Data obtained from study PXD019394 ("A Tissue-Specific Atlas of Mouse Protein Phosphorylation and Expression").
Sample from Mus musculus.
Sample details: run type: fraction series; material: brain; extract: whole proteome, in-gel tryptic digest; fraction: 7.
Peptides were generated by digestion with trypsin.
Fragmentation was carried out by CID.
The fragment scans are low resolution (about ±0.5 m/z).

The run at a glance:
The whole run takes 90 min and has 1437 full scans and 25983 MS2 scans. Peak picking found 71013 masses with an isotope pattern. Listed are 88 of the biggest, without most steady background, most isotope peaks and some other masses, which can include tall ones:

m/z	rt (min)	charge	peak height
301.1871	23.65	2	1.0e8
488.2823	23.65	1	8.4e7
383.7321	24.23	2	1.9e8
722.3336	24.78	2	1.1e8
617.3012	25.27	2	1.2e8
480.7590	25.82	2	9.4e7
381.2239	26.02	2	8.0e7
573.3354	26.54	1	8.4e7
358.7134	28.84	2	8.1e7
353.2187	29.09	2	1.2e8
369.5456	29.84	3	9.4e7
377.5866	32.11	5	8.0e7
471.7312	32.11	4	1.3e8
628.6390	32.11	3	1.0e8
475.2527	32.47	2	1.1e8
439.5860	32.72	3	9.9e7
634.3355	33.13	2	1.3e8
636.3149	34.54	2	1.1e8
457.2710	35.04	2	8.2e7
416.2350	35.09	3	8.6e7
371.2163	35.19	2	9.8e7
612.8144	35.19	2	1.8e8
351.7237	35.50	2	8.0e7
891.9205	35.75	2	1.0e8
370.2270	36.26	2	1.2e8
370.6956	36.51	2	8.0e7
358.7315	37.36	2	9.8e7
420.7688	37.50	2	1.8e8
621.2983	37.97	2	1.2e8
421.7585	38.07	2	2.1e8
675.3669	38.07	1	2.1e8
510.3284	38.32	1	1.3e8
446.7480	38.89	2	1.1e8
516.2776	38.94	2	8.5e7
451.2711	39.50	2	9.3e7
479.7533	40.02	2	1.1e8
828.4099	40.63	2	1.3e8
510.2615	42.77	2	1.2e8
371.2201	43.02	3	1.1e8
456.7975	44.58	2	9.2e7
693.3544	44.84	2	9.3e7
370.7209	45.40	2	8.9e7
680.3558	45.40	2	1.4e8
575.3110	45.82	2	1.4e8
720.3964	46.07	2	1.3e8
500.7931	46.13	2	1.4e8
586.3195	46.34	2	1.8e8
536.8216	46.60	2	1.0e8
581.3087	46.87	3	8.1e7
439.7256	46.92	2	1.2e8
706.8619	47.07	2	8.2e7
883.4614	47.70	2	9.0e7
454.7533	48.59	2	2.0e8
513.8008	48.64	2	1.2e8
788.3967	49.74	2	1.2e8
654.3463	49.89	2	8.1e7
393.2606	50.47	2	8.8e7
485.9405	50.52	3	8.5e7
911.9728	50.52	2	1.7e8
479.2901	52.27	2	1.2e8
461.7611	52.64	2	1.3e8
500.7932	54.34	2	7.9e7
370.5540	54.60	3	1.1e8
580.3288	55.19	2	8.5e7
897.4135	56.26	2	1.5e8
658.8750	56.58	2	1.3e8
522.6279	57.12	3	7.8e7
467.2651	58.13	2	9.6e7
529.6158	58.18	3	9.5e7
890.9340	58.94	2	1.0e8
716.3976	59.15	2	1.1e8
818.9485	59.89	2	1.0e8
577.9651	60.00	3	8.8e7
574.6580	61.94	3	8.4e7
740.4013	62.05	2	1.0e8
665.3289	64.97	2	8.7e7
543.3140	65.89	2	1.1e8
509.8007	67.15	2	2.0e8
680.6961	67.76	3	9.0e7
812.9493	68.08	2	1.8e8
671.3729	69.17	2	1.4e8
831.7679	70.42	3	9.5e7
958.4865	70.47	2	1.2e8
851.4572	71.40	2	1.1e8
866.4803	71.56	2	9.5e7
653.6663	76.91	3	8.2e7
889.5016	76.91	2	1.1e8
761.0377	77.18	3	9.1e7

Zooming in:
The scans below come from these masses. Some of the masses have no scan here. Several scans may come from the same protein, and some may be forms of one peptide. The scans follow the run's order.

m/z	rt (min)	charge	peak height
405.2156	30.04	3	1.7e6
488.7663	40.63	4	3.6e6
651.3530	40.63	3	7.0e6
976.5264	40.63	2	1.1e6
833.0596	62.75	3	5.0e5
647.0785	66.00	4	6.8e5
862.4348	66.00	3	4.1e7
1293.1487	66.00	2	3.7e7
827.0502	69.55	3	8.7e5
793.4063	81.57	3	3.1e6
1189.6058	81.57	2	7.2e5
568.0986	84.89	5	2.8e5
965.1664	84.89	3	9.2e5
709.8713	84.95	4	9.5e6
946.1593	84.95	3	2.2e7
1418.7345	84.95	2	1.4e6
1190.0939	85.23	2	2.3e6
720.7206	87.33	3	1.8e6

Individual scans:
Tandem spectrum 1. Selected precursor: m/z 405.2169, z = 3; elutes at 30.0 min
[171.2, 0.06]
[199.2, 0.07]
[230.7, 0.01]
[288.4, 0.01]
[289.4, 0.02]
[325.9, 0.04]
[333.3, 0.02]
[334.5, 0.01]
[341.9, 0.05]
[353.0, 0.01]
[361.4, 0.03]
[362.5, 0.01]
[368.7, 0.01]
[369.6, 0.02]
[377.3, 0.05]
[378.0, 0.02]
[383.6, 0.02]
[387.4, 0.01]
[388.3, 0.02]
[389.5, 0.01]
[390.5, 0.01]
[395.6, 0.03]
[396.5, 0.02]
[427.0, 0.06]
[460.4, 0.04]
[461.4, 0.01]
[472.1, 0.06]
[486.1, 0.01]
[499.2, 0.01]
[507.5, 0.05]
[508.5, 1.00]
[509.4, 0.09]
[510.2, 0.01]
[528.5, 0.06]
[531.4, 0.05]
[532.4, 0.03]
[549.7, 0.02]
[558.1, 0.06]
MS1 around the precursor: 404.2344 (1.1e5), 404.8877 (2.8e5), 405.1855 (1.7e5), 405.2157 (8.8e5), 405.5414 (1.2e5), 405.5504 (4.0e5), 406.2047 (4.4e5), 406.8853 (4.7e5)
Ions assigned: nothing assigned
Best hit: not identified

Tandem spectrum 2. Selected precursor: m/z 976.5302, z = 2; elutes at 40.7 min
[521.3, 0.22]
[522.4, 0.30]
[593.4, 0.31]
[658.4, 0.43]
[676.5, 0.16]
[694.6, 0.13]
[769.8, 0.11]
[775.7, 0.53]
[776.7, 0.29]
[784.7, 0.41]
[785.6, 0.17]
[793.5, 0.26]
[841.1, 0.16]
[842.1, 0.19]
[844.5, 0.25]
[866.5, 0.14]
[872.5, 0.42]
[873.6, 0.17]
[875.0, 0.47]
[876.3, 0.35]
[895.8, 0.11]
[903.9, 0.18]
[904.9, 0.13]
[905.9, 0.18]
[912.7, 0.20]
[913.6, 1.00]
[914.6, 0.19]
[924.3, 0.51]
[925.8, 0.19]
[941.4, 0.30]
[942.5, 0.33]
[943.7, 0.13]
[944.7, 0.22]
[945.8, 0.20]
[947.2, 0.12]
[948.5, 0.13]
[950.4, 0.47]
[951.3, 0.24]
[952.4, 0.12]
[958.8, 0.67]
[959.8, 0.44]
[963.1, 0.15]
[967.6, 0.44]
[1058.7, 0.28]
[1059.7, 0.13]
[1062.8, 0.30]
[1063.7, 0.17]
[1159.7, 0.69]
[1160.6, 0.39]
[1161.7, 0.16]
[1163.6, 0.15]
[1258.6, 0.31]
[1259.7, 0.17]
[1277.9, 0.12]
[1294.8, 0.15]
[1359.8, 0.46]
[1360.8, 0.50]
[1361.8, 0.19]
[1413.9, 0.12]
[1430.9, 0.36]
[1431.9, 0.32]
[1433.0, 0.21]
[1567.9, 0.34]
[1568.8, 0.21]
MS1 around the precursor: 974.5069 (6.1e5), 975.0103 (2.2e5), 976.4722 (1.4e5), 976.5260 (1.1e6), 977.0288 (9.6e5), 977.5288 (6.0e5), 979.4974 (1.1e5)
Ions assigned: 521.3 y5; 522.4 b5; 593.4 b6; 658.4 y6; 676.5 b7-H2O; 694.6 b7; 784.7 y15²⁺; 793.5 b8; 841.1 y16²⁺; 872.5 y8; 873.6 y8 iso1; 875.0 b17²⁺; 941.4 y18²⁺; 967.6 p-H2O²⁺; 1058.7 y10; 1059.7 y10 iso1; 1159.7 y11; 1160.6 y11 iso1; 1163.6 b12-H2O; 1258.6 y12; 1259.7 y12 iso1; 1294.8 b13; 1359.8 y13; 1360.8 y13 iso1; 1413.9 b14-H2O; 1430.9 y14; 1567.9 y15; 1568.8 y15 iso1
Best hit: ATVIHATVTSVTLHSTEGK
ID confidence: 99%
Protein: Prenylcysteine oxidase 1-like (Pcyox1l, Q8C7K6)

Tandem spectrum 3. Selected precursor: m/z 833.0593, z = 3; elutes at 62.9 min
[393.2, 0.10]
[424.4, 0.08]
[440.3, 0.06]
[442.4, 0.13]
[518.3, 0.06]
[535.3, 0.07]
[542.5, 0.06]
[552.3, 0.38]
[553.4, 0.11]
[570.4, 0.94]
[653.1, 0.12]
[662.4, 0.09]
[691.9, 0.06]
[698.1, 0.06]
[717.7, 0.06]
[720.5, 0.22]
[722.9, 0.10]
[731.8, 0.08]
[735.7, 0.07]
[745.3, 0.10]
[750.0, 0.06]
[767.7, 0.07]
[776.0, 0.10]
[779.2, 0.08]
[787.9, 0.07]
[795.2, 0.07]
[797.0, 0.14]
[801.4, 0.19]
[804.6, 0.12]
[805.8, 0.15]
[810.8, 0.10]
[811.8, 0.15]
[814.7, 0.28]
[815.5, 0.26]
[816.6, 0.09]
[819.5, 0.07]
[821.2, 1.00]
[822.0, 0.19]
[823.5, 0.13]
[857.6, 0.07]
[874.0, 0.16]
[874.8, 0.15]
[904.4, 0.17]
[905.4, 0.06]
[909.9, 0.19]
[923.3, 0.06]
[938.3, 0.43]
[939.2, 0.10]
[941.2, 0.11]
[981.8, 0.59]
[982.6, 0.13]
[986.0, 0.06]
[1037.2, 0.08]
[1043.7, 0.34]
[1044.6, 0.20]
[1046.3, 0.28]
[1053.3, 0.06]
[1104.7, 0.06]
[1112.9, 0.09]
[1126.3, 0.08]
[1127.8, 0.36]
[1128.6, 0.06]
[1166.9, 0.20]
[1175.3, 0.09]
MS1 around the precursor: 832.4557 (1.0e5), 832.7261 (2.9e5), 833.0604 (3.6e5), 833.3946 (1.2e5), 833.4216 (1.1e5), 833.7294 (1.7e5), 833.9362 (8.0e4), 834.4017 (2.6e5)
Ions assigned: 393.2 y3; 518.3 b4-NH3; 535.3 b4; 653.1 y11²⁺; 787.9 b15-H2O²⁺; 795.2 y13²⁺; 797.0 b15²⁺; 821.2 b8; 874.0 y15²⁺; 904.4 y7; 905.4 y7 iso1; 909.9 y16²⁺; 938.3 y17²⁺; 981.8 y18²⁺; 986.0 b18-H2O²⁺; 1043.7 b19-H2O²⁺; 1046.3 y19²⁺; 1104.7 y9; 1126.3 b20²⁺; 1127.8 y20²⁺
Best hit: QNYESGAASFHSLSLHMQDFVK selected as M+1
ID confidence: 95%
Protein: Prenylcysteine oxidase 1-like (Pcyox1l, Q8C7K6)

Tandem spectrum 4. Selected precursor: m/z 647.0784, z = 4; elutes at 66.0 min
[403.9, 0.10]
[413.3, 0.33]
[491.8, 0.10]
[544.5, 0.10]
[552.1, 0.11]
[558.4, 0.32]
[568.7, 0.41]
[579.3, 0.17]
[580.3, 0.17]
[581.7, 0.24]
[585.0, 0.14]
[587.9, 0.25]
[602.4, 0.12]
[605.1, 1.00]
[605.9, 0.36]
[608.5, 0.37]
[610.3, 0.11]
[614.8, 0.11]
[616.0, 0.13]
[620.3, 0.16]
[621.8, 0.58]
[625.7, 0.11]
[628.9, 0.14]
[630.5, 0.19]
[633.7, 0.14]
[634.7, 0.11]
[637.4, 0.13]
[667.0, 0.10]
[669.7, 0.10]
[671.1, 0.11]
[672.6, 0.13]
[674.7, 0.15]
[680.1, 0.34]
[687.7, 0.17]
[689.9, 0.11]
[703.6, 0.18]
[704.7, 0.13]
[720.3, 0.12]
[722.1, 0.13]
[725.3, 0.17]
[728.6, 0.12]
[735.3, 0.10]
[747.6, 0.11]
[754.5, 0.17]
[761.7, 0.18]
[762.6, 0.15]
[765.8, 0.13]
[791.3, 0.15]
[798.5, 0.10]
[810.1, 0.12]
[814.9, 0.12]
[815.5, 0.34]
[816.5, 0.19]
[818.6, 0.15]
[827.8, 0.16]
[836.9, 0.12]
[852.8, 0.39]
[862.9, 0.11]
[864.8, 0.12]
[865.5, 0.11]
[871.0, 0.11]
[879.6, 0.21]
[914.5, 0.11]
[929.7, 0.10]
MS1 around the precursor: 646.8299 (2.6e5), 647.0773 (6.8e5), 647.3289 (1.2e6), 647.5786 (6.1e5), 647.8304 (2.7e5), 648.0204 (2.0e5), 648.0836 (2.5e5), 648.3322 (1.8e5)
Ions assigned: 413.3 b6; 558.4 y6; 703.6 y14²⁺; 798.5 y8-NH3; 815.5 y8; 816.5 y8 iso1; 914.5 y9; 929.7 y18²⁺
Best hit: AGGAGVPAFYTSTGYGTLVQEGGSPIK
ID confidence: 90%
Protein: Succinyl-CoA:3-ketoacid coenzyme A transferase 1, mitochondrial (Oxct1, Q9D0K2)

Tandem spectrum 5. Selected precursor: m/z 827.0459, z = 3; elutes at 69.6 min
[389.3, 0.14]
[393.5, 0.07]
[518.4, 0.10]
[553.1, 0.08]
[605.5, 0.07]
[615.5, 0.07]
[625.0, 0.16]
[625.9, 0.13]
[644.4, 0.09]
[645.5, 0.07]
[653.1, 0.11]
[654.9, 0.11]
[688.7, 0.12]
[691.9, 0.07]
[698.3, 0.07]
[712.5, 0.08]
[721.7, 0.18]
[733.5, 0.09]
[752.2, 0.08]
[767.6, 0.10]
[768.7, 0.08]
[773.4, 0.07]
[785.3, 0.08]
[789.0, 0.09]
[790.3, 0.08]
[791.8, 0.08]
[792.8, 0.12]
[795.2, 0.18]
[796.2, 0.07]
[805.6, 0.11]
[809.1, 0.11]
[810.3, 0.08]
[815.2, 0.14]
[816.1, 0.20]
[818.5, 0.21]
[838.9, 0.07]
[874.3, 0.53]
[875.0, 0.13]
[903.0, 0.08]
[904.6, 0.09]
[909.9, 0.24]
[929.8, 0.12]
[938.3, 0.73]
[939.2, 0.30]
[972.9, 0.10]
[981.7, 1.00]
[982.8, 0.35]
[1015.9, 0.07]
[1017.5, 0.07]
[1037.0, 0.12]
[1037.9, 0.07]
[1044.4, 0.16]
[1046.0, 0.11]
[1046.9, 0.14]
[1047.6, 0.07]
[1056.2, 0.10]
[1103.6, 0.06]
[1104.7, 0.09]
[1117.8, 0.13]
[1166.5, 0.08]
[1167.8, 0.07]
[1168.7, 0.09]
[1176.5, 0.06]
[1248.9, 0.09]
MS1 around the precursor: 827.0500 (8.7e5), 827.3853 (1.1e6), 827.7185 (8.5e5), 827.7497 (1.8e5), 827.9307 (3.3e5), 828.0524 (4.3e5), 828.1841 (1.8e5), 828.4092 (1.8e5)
Ions assigned: 389.3 b3; 518.4 b4; 605.5 b5; 653.1 y11²⁺; 654.9 y18³⁺; 688.7 b13²⁺; 712.5 y12-H2O²⁺; 721.7 y12²⁺; 752.2 y20³⁺; 767.6 y6; 790.3 y21³⁺; 795.2 y13²⁺; 874.3 y15²⁺ or b9-NH3; 904.6 y7; 909.9 y16²⁺; 938.3 y17²⁺; 981.7 y18²⁺; 1017.5 y8; 1044.4 b19²⁺; 1046.0 y19²⁺; 1104.7 y9; 1117.8 b20²⁺
Best hit: (pyro)-QNYESGAASFHSLSLHMQDFVK
ID confidence: 99%
Protein: Prenylcysteine oxidase 1-like (Pcyox1l, Q8C7K6)

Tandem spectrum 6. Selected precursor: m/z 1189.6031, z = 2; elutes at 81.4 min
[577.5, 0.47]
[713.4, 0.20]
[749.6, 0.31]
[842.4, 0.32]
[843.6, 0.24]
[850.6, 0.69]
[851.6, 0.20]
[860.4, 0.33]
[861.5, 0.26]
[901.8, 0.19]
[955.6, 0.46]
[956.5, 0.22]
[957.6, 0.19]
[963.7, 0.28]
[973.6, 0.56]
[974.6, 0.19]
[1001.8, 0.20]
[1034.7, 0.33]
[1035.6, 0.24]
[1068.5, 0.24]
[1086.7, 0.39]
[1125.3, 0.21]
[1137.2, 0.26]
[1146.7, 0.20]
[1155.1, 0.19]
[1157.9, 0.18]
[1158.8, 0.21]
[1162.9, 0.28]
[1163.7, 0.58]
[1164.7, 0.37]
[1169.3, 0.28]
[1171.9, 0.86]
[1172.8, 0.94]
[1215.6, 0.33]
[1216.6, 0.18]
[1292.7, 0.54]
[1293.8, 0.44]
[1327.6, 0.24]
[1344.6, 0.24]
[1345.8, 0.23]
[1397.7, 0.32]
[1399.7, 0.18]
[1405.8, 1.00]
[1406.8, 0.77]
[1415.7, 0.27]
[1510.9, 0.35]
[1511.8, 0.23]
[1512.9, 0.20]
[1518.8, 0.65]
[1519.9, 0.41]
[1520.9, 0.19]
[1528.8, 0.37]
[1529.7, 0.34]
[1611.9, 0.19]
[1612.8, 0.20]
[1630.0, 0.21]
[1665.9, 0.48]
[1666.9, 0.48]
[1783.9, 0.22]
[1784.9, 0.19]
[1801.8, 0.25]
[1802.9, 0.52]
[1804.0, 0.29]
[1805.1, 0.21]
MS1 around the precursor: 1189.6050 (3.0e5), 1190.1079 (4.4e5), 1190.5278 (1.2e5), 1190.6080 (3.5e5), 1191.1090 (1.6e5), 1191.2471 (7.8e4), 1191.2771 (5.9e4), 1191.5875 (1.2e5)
Ions assigned: 577.5 y5; 713.4 b6; 749.6 y7; 842.4 b7-H2O; 850.6 y8; 851.6 y8 iso1; 860.4 b7; 955.6 b8-H2O; 963.7 y9; 973.6 b8; 974.6 b8 iso1; 1034.7 y10; 1035.6 y10 iso1; 1068.5 b9-H2O; 1086.7 b9; 1125.3 y20²⁺; 1146.7 y11-NH3; 1163.7 y11; 1164.7 y11 iso1; 1215.6 b10; 1216.6 b10 iso1; 1292.7 y12; 1293.8 y12 iso1; 1327.6 b11-NH3; 1344.6 b11; 1397.7 b12-H2O; 1405.8 y13; 1406.8 y13 iso1; 1415.7 b12; 1518.8 y14; 1519.9 y14 iso1; 1528.8 b13; 1529.7 b13 iso1; 1611.9 b14-H2O; 1612.8 b14-NH3; 1630.0 b14; 1665.9 y15; 1666.9 y15 iso1; 1783.9 b16-H2O; 1801.8 b16; 1802.9 y16; 1804.0 y16 iso1
Best hit: EFNGQHFILEEAITGDFALVK
ID confidence: 99%
Protein: Succinyl-CoA:3-ketoacid coenzyme A transferase 1, mitochondrial (Oxct1, Q9D0K2)

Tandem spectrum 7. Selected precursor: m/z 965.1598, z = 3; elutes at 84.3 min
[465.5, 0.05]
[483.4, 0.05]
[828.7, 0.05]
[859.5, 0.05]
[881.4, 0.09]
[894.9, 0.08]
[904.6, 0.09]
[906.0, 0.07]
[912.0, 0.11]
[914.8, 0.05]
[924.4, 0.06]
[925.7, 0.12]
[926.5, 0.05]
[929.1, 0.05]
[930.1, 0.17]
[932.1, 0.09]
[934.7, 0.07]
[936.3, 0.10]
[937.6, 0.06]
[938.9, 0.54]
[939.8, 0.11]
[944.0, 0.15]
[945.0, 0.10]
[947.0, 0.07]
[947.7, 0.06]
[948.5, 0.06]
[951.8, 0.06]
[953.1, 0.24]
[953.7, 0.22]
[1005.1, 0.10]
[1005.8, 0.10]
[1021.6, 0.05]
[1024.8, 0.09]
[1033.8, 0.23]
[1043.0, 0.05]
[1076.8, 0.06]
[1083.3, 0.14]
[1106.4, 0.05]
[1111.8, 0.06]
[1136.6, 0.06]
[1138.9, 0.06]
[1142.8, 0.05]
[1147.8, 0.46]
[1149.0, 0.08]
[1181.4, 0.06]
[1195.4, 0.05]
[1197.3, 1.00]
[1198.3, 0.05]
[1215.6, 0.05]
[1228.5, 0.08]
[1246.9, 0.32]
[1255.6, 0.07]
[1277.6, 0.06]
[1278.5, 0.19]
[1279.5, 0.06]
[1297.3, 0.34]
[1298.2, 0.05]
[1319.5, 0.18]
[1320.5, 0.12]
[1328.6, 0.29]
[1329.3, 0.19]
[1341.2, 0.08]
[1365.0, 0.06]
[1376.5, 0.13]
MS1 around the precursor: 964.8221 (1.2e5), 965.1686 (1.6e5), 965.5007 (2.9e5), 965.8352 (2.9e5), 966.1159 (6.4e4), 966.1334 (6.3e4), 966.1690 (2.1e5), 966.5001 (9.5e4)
Ions assigned: 904.6 y16²⁺; 936.3 b19-H2O²⁺; 1033.8 y18²⁺; 1083.3 y19²⁺; 1147.8 y20²⁺; 1197.3 y21²⁺; 1246.9 y22²⁺; 1297.3 y23²⁺; 1376.5 y25²⁺
Best hit: AAGTTVVEVEEIVDIGSFAPEDIH(cam)IPK
ID confidence: 10%
Could also be: AAGTTVVEVEEIVDIGSFAPED(cam)IHIPK - 10%; AAGTTVVEVEEIVDIGSFAPE(cam)DIHIPK - 5%; AAGTTVVEVEEIVD(cam)IGSFAPEDIHIPK - 5%
The doubt is over which residue is modified.
Protein: Succinyl-CoA:3-ketoacid coenzyme A transferase 1, mitochondrial (Oxct1, Q9D0K2), if the peptide is right

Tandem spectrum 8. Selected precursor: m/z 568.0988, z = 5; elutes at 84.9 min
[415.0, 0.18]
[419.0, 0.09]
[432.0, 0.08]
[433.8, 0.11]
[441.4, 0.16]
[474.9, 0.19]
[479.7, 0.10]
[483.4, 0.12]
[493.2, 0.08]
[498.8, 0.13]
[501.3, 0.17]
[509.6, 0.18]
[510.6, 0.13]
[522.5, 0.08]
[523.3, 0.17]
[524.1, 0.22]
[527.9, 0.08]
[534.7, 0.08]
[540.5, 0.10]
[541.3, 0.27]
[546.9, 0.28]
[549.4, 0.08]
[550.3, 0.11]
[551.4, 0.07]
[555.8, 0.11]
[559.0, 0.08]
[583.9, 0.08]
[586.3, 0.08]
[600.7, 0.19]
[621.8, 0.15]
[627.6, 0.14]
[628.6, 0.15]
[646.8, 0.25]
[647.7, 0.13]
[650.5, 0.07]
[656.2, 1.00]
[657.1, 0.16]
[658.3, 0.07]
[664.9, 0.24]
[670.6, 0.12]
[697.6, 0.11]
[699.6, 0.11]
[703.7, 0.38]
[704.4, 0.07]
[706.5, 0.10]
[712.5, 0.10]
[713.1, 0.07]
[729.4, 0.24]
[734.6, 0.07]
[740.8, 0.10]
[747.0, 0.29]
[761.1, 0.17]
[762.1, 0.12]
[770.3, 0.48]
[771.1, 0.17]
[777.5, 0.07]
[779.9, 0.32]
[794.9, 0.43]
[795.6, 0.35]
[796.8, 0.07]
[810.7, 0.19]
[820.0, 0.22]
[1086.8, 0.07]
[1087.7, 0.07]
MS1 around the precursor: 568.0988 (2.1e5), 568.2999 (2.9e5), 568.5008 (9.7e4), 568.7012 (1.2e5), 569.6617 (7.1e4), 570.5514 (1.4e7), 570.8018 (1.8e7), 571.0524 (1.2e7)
Ions assigned: 483.4 b6-H2O; 501.3 b6; 546.9 y15³⁺; 583.9 y10²⁺; 627.6 y11²⁺ or y17³⁺; 656.2 y12²⁺; 703.7 y19³⁺ or y13-H2O²⁺; 704.4 y6-H2O; 712.5 y13²⁺; 729.4 b8; 770.3 y14²⁺; 1086.8 b11
Best hit: AAGTTVVEVEEIVDIGSFAPEDIHIPK
ID confidence: 99%
Protein: Succinyl-CoA:3-ketoacid coenzyme A transferase 1, mitochondrial (Oxct1, Q9D0K2)

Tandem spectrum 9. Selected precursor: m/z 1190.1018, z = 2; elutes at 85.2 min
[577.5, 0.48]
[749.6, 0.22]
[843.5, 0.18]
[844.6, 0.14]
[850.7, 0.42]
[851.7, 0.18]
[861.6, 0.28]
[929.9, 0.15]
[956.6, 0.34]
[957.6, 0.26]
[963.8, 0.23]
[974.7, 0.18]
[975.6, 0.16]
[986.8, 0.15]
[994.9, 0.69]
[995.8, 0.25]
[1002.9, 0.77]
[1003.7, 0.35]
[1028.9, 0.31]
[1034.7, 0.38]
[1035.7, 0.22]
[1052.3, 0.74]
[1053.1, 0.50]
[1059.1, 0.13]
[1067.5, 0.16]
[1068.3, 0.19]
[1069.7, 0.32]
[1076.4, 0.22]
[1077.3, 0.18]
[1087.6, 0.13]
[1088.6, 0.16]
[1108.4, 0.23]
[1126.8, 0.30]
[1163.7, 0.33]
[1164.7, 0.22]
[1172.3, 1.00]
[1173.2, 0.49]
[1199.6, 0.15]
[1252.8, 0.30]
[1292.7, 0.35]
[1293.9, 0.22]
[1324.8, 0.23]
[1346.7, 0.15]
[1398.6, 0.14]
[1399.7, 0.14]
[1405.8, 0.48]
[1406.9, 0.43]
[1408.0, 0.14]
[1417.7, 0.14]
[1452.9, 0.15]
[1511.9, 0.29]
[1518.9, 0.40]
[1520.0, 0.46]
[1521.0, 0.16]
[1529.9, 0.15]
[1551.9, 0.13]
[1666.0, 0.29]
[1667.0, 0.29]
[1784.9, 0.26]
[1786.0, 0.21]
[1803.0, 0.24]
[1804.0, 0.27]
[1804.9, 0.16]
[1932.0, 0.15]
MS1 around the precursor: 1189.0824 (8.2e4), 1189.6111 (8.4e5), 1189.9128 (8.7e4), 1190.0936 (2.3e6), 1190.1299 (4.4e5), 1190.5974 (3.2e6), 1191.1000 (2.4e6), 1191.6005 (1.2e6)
Relative to scan 6, this peptide measures about 1.00 Da heavier. Shared peaks include scan 6's y8, y9, y10, y11, y12, y13, y14 and y15.
Ions assigned: 577.5 y5; 749.6 y7; 843.5 b7-H2O; 850.7 y8; 851.7 y8 iso1; 861.6 b7; 956.6 b8-H2O; 963.8 y9; 994.9 y18²⁺; 1034.7 y10; 1035.7 y10 iso1; 1052.3 y19²⁺; 1069.7 b9-H2O; 1087.6 b9; 1163.7 y11; 1164.7 y11 iso1; 1199.6 b10-NH3; 1292.7 y12; 1293.9 y12 iso1; 1398.6 b12-H2O; 1405.8 y13; 1406.9 y13 iso1; 1511.9 b13-H2O; 1518.9 y14; 1520.0 y14 iso1; 1529.9 b13; 1666.0 y15; 1667.0 y15 iso1; 1784.9 b16-H2O; 1786.0 b16-H2O iso1; 1803.0 b16; 1804.0 b16 iso1; 1932.0 b17-H2O
Best hit: EFN(deam)GQHFILEEAITGDFALVK
ID confidence: 80%
Could also be: EFNGQ(deam)HFILEEAITGDFALVK - 15%
The doubt is over which residue is modified.
Protein: Succinyl-CoA:3-ketoacid coenzyme A transferase 1, mitochondrial (Oxct1, Q9D0K2)

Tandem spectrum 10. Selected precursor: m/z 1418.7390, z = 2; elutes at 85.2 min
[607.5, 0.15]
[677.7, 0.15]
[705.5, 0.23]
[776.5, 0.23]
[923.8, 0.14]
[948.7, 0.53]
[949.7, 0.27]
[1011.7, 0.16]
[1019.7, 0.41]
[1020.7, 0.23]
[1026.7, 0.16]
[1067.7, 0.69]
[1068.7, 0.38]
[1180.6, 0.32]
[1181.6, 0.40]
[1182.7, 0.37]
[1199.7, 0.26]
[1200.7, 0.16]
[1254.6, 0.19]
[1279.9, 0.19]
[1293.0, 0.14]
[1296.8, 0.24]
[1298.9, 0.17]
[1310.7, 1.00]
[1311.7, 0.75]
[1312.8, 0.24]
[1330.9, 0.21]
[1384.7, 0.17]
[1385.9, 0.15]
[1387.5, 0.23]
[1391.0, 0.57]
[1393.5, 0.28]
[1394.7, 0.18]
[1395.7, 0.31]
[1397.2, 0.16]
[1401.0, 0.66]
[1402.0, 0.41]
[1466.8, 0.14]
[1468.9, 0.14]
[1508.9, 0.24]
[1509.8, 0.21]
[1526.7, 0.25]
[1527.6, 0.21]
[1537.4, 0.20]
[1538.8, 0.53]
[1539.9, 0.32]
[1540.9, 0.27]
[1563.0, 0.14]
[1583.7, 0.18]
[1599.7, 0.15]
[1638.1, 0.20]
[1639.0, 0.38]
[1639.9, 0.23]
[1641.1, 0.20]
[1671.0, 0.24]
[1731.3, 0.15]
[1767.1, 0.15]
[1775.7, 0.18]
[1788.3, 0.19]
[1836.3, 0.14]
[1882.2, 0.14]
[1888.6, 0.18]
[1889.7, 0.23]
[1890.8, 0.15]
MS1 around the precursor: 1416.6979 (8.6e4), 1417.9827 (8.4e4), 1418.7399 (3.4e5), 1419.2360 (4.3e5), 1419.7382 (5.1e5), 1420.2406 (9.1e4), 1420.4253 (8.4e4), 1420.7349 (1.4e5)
Ions assigned: 607.5 y5; 705.5 y6-NH3; 948.7 y8; 949.7 y8 iso1; 1019.7 y9; 1020.7 y9 iso1; 1181.6 b12-H2O; 1182.7 b12-H2O iso1; 1199.7 b12; 1200.7 b12 iso1; 1298.9 b13; 1310.7 y12; 1311.7 y12 iso1; 1508.9 b15-H2O; 1509.8 b15-H2O iso1; 1538.8 y14; 1539.9 y14 iso1; 1638.1 y15; 1671.0 b17
Best hit: AAGTTVVEVEEIVDIGSFAPEDIHIPK
ID confidence: 90%
Protein: Succinyl-CoA:3-ketoacid coenzyme A transferase 1, mitochondrial (Oxct1, Q9D0K2)

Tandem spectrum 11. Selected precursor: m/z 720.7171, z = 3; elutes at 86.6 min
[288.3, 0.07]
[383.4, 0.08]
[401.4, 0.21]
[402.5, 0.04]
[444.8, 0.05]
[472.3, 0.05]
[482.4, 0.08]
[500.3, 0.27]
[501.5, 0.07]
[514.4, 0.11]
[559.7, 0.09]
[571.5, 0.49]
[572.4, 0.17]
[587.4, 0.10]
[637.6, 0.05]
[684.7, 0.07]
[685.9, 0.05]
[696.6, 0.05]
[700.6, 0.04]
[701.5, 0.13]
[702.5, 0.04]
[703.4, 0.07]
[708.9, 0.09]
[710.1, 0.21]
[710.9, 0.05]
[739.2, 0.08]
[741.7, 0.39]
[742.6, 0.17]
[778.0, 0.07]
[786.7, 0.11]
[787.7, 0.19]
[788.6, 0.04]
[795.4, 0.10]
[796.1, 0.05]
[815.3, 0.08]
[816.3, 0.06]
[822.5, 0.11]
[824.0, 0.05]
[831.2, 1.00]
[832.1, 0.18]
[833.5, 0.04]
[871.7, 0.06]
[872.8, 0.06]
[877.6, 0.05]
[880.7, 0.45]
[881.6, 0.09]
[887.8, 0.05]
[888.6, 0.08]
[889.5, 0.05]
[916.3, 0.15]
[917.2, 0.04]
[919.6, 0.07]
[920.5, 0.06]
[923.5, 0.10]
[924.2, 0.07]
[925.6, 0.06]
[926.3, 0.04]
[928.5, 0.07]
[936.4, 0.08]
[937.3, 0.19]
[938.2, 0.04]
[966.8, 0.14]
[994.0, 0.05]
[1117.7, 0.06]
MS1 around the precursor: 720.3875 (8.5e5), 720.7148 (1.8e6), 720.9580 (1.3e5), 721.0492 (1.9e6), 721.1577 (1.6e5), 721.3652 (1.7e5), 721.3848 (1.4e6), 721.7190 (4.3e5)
Ions assigned: 288.3 y2; 383.4 y3-H2O; 401.4 y3; 402.5 y3 iso1; 482.4 b5-H2O; 500.3 b5; 501.5 b5 iso1; 514.4 y4; 559.7 y10²⁺; 571.5 y5; 572.4 y5 iso1; 587.4 b6; 637.6 y12²⁺; 684.7 y6; 701.5 b7 or b14-H2O²⁺; 739.2 b15²⁺; 741.7 y7; 742.6 y7 iso1; 786.7 b16-H2O²⁺; 787.7 y15²⁺; 795.4 b16²⁺; 824.0 b17²⁺; 831.2 y16²⁺; 880.7 y17²⁺ or b18²⁺; 888.6 y8; 889.5 y8 iso1; 916.3 y18²⁺; 937.3 b19²⁺; 966.8 y19²⁺; 1117.7 y10
Best hit: DLTAVSNN(deam)AGVDNFGLGLLLR
ID confidence: 50%
Could also be: DLTAVSN(deam)NAGVDNFGLGLLLR - 30%; DLTAVSNNAGVDN(deam)FGLGLLLR - 15%
The doubt is over which residue is modified.
Protein: Succinyl-CoA:3-ketoacid coenzyme A transferase 1, mitochondrial (Oxct1, Q9D0K2)

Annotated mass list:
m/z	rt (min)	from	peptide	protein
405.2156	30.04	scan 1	no label	-
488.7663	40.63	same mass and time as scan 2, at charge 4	ATVIHATVTSVTLHSTEGK	Pcyox1l
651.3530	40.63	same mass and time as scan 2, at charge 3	ATVIHATVTSVTLHSTEGK	Pcyox1l
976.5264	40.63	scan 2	ATVIHATVTSVTLHSTEGK	Pcyox1l
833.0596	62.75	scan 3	QNYESGAASFHSLSLHMQDFVK selected as M+1	Pcyox1l
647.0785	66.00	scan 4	AGGAGVPAFYTSTGYGTLVQEGGSPIK	Oxct1
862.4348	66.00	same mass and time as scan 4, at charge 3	AGGAGVPAFYTSTGYGTLVQEGGSPIK	Oxct1
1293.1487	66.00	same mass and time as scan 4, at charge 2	AGGAGVPAFYTSTGYGTLVQEGGSPIK	Oxct1
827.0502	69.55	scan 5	(pyro)-QNYESGAASFHSLSLHMQDFVK	Pcyox1l
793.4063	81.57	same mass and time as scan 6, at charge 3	EFNGQHFILEEAITGDFALVK	Oxct1
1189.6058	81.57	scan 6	EFNGQHFILEEAITGDFALVK	Oxct1
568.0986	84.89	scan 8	AAGTTVVEVEEIVDIGSFAPEDIHIPK	Oxct1
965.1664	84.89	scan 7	AAGTTVVEVEEIVDIGSFAPEDIH(cam)IPK (only a guess)	Oxct1, if the peptide is right
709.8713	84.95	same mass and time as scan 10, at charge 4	AAGTTVVEVEEIVDIGSFAPEDIHIPK	Oxct1
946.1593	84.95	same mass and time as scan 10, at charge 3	AAGTTVVEVEEIVDIGSFAPEDIHIPK	Oxct1
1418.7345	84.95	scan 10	AAGTTVVEVEEIVDIGSFAPEDIHIPK	Oxct1
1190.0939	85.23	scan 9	EFN(deam)GQHFILEEAITGDFALVK (site uncertain)	Oxct1
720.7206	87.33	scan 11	DLTAVSNN(deam)AGVDNFGLGLLLR (site uncertain)	Oxct1

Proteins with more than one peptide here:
- Scans 2, 3 and 5: 2 peptides of Prenylcysteine oxidase 1-like (Pcyox1l, Q8C7K6). These scans cover residues 75-96 and 259-277 of its 495 residues.
- Scans 4, 6, 8, 9, 10 and 11: 4 peptides of Succinyl-CoA:3-ketoacid coenzyme A transferase 1, mitochondrial (Oxct1, Q9D0K2). These scans cover residues 84-104, 147-173, 191-211 and 237-263 of its 520 residues. Scan 7 may belong here too.